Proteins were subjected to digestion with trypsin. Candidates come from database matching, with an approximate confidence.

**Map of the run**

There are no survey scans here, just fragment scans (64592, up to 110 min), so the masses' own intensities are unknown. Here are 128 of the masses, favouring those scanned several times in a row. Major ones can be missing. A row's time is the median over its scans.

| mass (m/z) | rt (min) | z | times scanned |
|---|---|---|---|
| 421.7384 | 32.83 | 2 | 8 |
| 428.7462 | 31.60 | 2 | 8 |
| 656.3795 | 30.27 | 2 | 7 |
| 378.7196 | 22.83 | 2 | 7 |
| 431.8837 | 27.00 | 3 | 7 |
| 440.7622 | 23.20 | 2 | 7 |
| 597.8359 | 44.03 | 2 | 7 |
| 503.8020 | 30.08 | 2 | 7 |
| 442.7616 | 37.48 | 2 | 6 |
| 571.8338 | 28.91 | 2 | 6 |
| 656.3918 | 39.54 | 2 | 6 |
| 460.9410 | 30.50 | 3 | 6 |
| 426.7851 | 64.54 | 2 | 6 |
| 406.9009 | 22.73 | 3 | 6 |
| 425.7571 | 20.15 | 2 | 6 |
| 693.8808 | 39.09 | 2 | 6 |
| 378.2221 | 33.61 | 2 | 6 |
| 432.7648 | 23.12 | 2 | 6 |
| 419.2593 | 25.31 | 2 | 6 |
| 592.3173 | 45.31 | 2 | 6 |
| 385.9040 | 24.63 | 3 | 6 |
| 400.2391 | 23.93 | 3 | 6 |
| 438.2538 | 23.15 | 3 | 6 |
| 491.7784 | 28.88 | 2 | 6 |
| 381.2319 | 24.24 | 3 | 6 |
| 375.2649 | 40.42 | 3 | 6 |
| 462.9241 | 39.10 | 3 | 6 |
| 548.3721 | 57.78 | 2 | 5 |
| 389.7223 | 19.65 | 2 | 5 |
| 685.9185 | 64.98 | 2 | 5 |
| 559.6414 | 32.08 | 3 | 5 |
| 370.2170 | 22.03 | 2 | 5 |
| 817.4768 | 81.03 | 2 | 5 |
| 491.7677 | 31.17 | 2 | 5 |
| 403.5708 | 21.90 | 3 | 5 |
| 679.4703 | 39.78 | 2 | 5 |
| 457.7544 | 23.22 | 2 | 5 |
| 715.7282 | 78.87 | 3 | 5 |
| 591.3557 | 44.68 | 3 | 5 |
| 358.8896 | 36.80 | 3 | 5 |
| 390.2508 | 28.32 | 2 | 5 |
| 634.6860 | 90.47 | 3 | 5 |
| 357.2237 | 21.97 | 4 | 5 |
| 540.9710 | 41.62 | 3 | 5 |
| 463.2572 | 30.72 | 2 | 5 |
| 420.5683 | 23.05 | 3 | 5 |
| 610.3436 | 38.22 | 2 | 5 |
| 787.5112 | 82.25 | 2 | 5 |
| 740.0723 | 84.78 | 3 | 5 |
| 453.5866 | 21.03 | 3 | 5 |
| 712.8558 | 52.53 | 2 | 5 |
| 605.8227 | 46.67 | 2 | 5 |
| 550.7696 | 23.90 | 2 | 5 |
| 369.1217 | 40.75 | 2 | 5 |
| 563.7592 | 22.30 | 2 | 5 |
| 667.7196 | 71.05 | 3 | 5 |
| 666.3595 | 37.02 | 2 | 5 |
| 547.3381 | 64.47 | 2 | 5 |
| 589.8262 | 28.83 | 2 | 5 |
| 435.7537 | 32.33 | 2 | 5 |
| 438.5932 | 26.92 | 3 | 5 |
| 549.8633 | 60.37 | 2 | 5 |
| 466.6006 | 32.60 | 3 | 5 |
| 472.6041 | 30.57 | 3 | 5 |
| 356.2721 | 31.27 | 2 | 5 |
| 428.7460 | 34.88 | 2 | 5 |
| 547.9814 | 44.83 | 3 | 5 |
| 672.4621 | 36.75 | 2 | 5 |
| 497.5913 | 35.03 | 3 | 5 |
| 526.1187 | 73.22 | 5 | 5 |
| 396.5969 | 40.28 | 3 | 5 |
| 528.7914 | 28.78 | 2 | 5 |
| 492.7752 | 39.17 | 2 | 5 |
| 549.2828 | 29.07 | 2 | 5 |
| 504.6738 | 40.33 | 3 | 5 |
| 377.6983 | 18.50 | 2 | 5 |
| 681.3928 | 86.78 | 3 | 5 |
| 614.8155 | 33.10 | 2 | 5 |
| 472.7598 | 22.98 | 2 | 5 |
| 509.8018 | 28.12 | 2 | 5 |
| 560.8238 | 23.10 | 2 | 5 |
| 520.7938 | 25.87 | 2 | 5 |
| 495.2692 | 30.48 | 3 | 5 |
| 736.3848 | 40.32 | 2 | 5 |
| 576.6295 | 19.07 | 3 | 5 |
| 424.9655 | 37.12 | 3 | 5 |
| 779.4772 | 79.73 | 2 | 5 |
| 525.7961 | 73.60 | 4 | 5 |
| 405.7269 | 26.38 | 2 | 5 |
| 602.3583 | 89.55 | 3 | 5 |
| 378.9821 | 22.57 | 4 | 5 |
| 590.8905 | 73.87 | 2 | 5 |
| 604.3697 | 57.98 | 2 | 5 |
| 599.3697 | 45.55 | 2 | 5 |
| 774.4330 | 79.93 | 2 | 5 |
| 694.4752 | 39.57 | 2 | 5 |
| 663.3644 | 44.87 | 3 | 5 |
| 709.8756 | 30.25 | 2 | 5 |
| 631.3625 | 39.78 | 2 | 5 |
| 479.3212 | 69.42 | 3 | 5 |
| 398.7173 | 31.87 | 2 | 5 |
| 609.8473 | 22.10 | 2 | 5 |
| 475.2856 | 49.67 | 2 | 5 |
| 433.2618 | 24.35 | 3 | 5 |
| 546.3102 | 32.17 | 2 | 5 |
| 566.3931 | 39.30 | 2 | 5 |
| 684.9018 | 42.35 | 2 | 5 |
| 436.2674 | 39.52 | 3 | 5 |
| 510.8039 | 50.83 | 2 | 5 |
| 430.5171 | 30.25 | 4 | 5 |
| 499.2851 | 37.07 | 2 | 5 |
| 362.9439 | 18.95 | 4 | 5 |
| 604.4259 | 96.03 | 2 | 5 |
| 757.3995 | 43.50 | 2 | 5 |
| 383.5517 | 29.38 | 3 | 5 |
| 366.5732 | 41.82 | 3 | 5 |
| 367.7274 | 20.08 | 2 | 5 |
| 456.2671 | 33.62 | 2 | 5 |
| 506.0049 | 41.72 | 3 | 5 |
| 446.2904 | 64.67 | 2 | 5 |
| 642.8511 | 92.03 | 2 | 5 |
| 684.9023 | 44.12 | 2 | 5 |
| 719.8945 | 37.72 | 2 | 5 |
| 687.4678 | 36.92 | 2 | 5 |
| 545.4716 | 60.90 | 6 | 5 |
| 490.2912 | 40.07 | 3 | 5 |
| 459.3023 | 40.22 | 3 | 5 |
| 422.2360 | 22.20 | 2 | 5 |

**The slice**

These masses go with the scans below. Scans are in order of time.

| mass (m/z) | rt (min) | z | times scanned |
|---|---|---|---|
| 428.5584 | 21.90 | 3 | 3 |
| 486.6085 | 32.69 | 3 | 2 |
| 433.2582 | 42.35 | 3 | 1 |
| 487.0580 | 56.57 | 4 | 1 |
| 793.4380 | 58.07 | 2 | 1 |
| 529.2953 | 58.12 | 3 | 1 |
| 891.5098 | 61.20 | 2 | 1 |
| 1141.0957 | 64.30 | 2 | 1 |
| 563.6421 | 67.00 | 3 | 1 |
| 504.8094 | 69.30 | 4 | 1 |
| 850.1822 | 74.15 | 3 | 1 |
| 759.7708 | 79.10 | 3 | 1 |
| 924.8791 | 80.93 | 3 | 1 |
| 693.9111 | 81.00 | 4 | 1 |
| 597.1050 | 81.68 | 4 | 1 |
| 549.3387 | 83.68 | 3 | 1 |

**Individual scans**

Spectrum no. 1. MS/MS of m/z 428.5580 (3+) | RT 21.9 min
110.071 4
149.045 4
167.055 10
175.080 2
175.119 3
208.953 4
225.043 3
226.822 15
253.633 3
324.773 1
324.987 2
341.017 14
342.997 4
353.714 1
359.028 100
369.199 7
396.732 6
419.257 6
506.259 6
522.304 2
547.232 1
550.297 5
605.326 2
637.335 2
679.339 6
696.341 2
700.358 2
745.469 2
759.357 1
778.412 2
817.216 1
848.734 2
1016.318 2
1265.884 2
Best candidate: [+304.2071]-NMEVHGHR, 99%
Labelled peaks: immonium H = 110.071, y(1) = 175.119, y(4)++ = 253.633, y(3) = 369.199, b(1) = 419.257, y(4) = 506.259, a(2) = 522.304, b(2) = 550.297, y(5) = 605.326, b(3) = 679.339, b(4) = 778.412

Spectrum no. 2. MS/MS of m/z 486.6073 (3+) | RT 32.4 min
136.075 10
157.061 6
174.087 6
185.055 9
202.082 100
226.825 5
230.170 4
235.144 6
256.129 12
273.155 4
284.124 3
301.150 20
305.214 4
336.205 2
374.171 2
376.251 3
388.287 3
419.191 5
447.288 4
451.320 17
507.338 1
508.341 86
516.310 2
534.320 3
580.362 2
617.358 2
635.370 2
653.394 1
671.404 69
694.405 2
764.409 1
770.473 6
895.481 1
Best candidate: [+304.2071]-AASTENEK[+304.2071], 90%
Labelled peaks: tag ion = 305.214, b(1) = 376.251, b(2) = 447.288, y(1) = 451.320, b(3)-H2O = 516.310, b(3) = 534.320, y(2) = 580.362, b(4)-H2O = 617.358, b(4) = 635.370, y(3) = 694.405, b(5) = 764.409

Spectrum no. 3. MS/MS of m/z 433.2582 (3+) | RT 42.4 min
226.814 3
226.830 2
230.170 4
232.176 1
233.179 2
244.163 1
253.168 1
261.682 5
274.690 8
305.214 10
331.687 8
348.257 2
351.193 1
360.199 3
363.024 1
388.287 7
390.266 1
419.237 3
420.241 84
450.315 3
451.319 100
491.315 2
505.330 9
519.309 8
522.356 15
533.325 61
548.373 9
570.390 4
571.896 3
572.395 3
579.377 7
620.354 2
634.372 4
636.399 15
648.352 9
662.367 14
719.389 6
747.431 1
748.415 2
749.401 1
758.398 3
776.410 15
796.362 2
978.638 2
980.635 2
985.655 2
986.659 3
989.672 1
Best candidate: [+304.2071]-DIEGGAK[+304.2071], 99%
Labelled peaks: y(2)-NH3++ = 253.168, y(2)++ = 261.682, tag ion = 305.214, b(1) = 420.241, y(1) = 451.319, a(2) = 505.330, y(2) = 522.356, b(2) = 533.325, y(3) = 579.377, a(3) = 634.372, y(4) = 636.399, b(3) = 662.367, b(4) = 719.389, y(5)-H2O = 747.431, y(5)-NH3 = 748.415, b(5)-H2O = 758.398, b(5) = 776.410

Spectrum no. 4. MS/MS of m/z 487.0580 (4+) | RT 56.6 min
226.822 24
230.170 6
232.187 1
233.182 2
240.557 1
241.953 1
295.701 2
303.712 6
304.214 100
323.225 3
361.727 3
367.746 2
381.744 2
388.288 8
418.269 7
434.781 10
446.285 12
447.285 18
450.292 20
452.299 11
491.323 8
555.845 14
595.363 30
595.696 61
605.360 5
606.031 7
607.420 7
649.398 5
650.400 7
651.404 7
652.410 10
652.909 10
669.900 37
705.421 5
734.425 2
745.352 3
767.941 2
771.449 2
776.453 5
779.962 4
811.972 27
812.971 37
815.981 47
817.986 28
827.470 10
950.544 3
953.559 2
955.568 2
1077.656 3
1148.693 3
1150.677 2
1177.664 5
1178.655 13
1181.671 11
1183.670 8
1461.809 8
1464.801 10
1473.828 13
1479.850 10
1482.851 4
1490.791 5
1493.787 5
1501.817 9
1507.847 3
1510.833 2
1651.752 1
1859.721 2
Best candidate: [+304.2071]-MK[+304.2071]LEIDK[+304.2071]R, 98%
Labelled peaks: y(2)-NH3++ = 295.701, y(2)++ = 304.214, y(3)++ = 361.727, y(4)++ = 418.269, b(2)++ = 434.781, b(3)++ = 491.323, b(4)++ = 555.845, y(2) = 607.420, b(6)++ = 669.900, y(3)-NH3 = 705.421, y(6) = 1077.656

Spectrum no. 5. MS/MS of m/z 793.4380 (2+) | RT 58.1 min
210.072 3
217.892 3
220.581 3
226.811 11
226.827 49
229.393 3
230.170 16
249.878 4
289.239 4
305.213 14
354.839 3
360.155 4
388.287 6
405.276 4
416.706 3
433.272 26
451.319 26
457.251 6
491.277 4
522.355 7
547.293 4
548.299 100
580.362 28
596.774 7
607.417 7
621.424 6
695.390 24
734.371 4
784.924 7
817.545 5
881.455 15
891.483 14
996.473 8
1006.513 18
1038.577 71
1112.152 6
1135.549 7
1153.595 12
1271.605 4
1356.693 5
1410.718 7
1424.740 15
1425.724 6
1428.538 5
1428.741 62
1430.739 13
Best candidate: [+304.2071]-QDPFVDEK[+304.2071], 98%
Labelled peaks: tag ion = 305.213, int DPF = 360.155, a(1) = 405.276, b(1) = 433.272, y(1) = 451.319, b(2) = 548.299, y(2) = 580.362, y(3) = 695.390, p-NH3++ = 784.924, b(5) = 891.483, b(6) = 1006.513, y(6) = 1038.577, b(7) = 1135.549, y(7) = 1153.595

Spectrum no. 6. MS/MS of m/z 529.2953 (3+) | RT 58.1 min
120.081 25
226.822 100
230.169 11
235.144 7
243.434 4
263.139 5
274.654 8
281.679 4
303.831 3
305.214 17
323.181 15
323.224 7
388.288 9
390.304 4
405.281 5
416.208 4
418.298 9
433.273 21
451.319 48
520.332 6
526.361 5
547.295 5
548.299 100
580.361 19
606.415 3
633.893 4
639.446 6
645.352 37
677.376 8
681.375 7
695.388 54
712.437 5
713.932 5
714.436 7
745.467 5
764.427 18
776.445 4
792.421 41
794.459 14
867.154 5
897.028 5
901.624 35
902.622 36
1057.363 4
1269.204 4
The same neutral mass as scan 5, at another charge and at about the same time. The peaks in common include scan 5's b(1), b(2), y(1), y(2) and y(3).
Best candidate: [+304.2071]-QDPFVDEK[+304.2071], 99%
Labelled peaks: immonium F = 120.081, y(2)-H2O++ = 281.679, tag ion = 305.214, a(1) = 405.281, b(1) = 433.273, y(1) = 451.319, b(2) = 548.299, y(2) = 580.361, b(3) = 645.352, y(3)-H2O = 677.376, y(3) = 695.388, a(4) = 764.427, y(4)-H2O = 776.445, b(4) = 792.421, y(4) = 794.459

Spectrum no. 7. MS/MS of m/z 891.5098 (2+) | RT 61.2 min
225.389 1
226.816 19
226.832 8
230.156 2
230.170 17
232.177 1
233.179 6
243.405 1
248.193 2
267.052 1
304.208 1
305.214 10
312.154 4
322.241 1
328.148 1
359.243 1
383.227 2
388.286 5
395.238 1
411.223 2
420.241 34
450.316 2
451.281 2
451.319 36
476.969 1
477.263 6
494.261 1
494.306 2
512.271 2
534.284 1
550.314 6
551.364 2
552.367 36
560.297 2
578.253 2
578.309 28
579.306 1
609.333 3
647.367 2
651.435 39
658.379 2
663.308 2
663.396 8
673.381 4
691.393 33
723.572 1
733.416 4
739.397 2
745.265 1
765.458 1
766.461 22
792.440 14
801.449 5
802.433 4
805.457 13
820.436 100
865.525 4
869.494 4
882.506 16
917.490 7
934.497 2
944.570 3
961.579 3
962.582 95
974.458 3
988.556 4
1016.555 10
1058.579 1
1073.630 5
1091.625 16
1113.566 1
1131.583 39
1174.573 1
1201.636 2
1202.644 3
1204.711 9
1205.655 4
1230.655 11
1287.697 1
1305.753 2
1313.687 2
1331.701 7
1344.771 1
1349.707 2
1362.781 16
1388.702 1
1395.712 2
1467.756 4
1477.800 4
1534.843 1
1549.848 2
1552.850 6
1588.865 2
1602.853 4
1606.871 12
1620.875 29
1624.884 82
Best candidate: [+304.2071]-DGTLEPVDVTK[+304.2071], 99%
Labelled peaks: tag ion = 305.214, int PVD = 312.154, int PVDV = 411.223, b(1) = 420.241, y(1) = 451.319, b(2) = 477.263, int PVDVT = 512.271, a(3) = 550.314, y(2) = 552.367, b(3)-H2O = 560.297, b(3) = 578.309, y(3) = 651.435, a(4) = 663.396, b(4)-H2O = 673.381, b(4) = 691.393, y(4) = 766.461, a(5) = 792.440, b(5) = 820.436, y(5) = 865.525, p-H2O++ = 882.506, b(6) = 917.490, y(6)-H2O = 944.570, y(6) = 962.582, a(7) = 988.556, b(7) = 1016.555, y(7) = 1091.625, b(8)-H2O = 1113.566, b(8) = 1131.583, y(8) = 1204.711, b(9) = 1230.655, y(9) = 1305.753, b(10)-H2O = 1313.687, b(10) = 1331.701, y(10)-H2O = 1344.771, y(10) = 1362.781

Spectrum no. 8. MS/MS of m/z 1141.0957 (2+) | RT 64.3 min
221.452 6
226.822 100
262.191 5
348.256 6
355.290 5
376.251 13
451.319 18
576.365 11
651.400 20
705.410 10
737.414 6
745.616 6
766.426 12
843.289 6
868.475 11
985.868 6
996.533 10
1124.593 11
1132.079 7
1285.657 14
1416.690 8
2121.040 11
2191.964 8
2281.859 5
Best candidate: [+304.2071]-ALSEYQGAYEVDAEK[+304.2071], 50%; [+304.2071]-AISEYQGAYEVDAEK[+304.2071], 50%
The I/L forms fit the peaks equally well.
Labelled peaks (first sequence): a(1) = 348.256, b(1) = 376.251, y(1) = 451.319, b(3) = 576.365, y(3) = 651.400, b(4) = 705.410, y(4) = 766.426, b(5) = 868.475, b(6) = 996.533, b(8) = 1124.593, p-H2O++ = 1132.079, y(9) = 1285.657, b(10) = 1416.690

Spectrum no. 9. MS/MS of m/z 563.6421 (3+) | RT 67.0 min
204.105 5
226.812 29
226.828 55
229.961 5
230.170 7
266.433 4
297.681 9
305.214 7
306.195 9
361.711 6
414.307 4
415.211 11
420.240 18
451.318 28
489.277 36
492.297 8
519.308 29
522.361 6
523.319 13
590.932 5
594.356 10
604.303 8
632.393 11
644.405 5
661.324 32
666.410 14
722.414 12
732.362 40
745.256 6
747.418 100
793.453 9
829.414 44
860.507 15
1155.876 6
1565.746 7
Best candidate: [+304.2071]-DVLDLPAGN[+0.9840]GVSAR, 99%
Labelled peaks: tag ion = 305.214, y(9)++ = 415.211, b(1) = 420.240, y(5) = 489.277, b(2) = 519.308, y(6) = 604.303, b(3) = 632.393, y(7) = 661.324, y(8) = 732.362, b(4) = 747.418, y(9) = 829.414, b(5) = 860.507

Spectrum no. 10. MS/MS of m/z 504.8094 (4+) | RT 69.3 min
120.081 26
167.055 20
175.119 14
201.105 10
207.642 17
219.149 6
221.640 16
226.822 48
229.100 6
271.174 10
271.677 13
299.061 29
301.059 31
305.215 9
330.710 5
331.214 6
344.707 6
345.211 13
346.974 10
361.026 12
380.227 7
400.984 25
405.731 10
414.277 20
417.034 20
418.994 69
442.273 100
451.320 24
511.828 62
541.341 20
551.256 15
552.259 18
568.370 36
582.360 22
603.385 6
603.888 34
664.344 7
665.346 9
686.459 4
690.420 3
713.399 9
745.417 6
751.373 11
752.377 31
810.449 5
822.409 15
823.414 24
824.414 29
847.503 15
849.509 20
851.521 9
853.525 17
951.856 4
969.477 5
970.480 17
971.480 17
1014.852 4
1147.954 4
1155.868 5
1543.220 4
Best candidate: [+304.2071]-K[+304.2071]AVDLAPMMK[+304.2071], 99%
Labelled peaks: tag ion = 305.215, y(4)++ = 405.731, y(1) = 451.320, b(4)++ = 511.828, b(5)++ = 568.370, y(2) = 582.360, b(6)++ = 603.888, y(3) = 713.399, y(4) = 810.449
Looks chimeric with: [+304.2071]-HVFASLFNDR/3 at m/z 503.94, with y(1) = 175.119, b(2) = 541.341, y(4) = 551.256, y(5) = 664.344, y(6) = 751.373, y(7) = 822.409, y(8) = 969.477

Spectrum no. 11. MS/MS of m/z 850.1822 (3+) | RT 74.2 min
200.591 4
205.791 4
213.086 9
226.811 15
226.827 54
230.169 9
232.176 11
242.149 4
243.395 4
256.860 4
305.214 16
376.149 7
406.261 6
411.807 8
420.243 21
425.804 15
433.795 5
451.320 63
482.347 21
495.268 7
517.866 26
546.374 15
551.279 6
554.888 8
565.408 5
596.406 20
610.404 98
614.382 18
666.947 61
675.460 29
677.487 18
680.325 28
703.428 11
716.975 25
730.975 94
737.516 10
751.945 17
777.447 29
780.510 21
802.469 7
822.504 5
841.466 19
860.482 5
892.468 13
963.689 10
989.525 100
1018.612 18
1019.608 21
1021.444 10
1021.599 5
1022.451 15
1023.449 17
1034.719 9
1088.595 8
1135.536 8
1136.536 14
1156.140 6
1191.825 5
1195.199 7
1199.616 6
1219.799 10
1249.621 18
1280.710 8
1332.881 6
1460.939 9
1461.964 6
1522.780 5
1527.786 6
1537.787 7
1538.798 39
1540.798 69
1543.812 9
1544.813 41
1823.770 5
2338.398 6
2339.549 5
Best candidate: [+304.2071]-K[+304.2071]IIAGQIQVPDYYK[+304.2071], 99%
Labelled peaks: int PD = 213.086, int QI = 242.149, tag ion = 305.214, int PDY = 376.149, b(2)++ = 425.804, y(1) = 451.320, b(3)++ = 482.347, y(5)++ = 495.268, b(4)++ = 517.866, b(5)++ = 546.374, b(6)++ = 610.404, y(2) = 614.382, b(7)++ = 666.947, b(8)++ = 730.975, b(1) = 737.516, y(3) = 777.447, b(9)++ = 780.510, y(12)-NH3++ = 841.466, y(4) = 892.468, b(3) = 963.689, y(5) = 989.525, b(4) = 1034.719, y(6) = 1088.595, y(7)-NH3 = 1199.616, b(6) = 1219.799, b(7) = 1332.881, b(8) = 1460.939
Looks chimeric with: [+304.2071]-DMEPEDLLK[+304.2071]/2 at m/z 849.47, with b(2) = 551.279, y(3) = 677.487, b(3) = 680.325, y(6) = 1018.612, b(6) = 1021.444

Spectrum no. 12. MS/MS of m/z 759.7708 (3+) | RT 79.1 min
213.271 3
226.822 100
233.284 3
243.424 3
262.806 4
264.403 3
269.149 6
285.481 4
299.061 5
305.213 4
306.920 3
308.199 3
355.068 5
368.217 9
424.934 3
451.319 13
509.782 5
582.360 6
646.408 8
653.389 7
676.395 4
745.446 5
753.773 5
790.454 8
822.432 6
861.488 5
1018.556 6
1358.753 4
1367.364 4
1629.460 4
Best candidate: [+304.2071]-QGFQGPVIALTAHAMK[+304.2071], 90%
Labelled peaks: tag ion = 305.213, y(1) = 451.319, y(2) = 582.360, y(3) = 653.389, p-H2O+++ = 753.773, y(4) = 790.454, b(5) = 822.432, y(5) = 861.488, b(7) = 1018.556

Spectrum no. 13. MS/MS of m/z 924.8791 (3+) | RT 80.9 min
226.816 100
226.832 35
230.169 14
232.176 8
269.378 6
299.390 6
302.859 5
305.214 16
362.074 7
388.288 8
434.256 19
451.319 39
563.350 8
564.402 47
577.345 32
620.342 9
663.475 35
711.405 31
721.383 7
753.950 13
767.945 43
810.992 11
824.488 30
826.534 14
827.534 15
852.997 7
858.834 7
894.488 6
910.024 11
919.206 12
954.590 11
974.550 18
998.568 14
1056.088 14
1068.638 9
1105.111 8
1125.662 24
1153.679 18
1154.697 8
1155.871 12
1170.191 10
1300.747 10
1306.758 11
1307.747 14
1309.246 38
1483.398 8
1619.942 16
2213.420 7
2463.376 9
Best candidate: [+304.2071]-EWTK[+304.2071]PGNLIGNGAYVLK[+304.2071], 99%
Labelled peaks: tag ion = 305.214, b(1) = 434.256, y(1) = 451.319, y(2) = 564.402, b(4)++ = 577.345, b(2) = 620.342, y(3) = 663.475, b(7)++ = 711.405, b(3) = 721.383, b(8)++ = 767.945, b(9)++ = 824.488, y(4) = 826.534, b(10)++ = 852.997, b(11)++ = 910.024, p-NH3+++ = 919.206, y(6) = 954.590, y(7) = 1068.638, b(15)++ = 1105.111, y(8) = 1125.662, b(4) = 1153.679, y(16)++ = 1170.191, b(6) = 1307.747, y(13) = 1619.942

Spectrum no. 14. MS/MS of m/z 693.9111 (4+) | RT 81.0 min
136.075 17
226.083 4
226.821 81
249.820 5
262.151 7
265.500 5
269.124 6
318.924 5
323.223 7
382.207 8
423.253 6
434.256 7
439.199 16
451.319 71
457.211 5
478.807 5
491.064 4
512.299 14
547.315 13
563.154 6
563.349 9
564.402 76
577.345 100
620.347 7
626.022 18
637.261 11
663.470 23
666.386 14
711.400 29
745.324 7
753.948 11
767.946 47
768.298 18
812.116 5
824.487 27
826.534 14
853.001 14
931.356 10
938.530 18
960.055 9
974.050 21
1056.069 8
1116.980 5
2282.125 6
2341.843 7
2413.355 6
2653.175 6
Same neutral mass as scan 13, at another charge and at about the same time. The peaks in common include that scan's b(7)++, b(8)++, b(9)++, b(10)++, y(1), y(2), y(3) and y(4).
Best candidate: [+304.2071]-EWTK[+304.2071]PGNLIGNGAYVLK[+304.2071], 99%
Labelled peaks: immonium Y = 136.075, int PGN = 269.124, int PGNL = 382.207, b(1) = 434.256, y(1) = 451.319, y(2) = 564.402, b(4)++ = 577.345, y(3) = 663.470, b(7)++ = 711.400, b(8)++ = 767.946, b(9)++ = 824.487, y(4) = 826.534, b(10)++ = 853.001, b(12)++ = 938.530, b(13)++ = 974.050

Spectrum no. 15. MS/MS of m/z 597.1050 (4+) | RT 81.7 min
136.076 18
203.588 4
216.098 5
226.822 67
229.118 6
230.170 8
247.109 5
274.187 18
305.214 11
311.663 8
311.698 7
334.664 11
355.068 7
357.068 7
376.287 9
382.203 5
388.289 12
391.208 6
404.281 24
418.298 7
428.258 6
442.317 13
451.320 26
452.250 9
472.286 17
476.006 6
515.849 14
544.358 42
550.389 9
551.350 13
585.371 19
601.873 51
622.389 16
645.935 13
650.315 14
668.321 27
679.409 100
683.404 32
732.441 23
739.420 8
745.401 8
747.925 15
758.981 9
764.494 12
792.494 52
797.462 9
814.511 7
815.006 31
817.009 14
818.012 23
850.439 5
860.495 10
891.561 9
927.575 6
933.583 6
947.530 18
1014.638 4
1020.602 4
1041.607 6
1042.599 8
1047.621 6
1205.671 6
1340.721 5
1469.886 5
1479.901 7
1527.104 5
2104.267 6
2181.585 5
Best candidate: [+304.2071]-VFAGIVEYN[+0.9840]GFK[+304.2071]K[+304.2071], 99%
Labelled peaks: immonium Y = 136.076, int VE = 229.118, tag ion = 305.214, a(1) = 376.287, b(1) = 404.281, y(2)++ = 442.317, y(1) = 451.320, y(3)++ = 515.849, y(4)++ = 544.358, b(2) = 551.350, y(5)++ = 601.873, b(3) = 622.389, b(4) = 679.409, y(6)++ = 683.404, y(7)++ = 747.925, a(5) = 764.494, b(5) = 792.494, y(8)++ = 797.462, b(6) = 891.561, b(7) = 1020.602

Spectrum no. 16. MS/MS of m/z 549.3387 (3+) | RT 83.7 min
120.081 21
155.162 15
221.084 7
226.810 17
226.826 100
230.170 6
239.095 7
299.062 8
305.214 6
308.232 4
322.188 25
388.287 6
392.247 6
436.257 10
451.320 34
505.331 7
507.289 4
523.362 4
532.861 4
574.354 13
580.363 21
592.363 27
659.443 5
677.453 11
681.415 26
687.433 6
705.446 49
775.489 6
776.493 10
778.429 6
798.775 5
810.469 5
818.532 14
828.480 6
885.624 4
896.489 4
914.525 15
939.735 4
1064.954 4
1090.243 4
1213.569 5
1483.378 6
Best candidate: [+304.2071]-SISLIFTEK[+304.2071], 99%
Labelled peaks: immonium F = 120.081, tag ion = 305.214, b(1) = 392.247, y(1) = 451.320, b(2) = 505.331, b(3)-H2O = 574.354, y(2) = 580.363, b(3) = 592.363, a(4) = 677.453, y(3) = 681.415, b(4)-H2O = 687.433, b(4) = 705.446, y(4)-H2O = 810.469, b(5) = 818.532, y(4) = 828.480

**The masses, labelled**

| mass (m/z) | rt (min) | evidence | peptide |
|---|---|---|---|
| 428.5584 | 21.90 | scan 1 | [+304.2071]-NMEVHGHR |
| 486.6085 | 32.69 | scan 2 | [+304.2071]-AASTENEK[+304.2071] |
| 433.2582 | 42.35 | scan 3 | [+304.2071]-DIEGGAK[+304.2071] |
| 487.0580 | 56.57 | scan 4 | [+304.2071]-MK[+304.2071]LEIDK[+304.2071]R |
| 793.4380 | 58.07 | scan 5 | [+304.2071]-QDPFVDEK[+304.2071] |
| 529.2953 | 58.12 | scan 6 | [+304.2071]-QDPFVDEK[+304.2071] |
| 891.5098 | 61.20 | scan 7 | [+304.2071]-DGTLEPVDVTK[+304.2071] |
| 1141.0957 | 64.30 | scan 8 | [+304.2071]-ALSEYQGAYEVDAEK[+304.2071] (I or L uncertain) |
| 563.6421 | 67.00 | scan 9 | [+304.2071]-DVLDLPAGN[+0.9840]GVSAR |
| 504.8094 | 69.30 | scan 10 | [+304.2071]-K[+304.2071]AVDLAPMMK[+304.2071] |
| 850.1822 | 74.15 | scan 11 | [+304.2071]-K[+304.2071]IIAGQIQVPDYYK[+304.2071] |
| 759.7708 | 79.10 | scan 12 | [+304.2071]-QGFQGPVIALTAHAMK[+304.2071] |
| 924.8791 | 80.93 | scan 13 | [+304.2071]-EWTK[+304.2071]PGNLIGNGAYVLK[+304.2071] |
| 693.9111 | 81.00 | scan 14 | [+304.2071]-EWTK[+304.2071]PGNLIGNGAYVLK[+304.2071] |
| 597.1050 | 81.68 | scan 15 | [+304.2071]-VFAGIVEYN[+0.9840]GFK[+304.2071]K[+304.2071] |
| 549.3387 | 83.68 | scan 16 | [+304.2071]-SISLIFTEK[+304.2071] |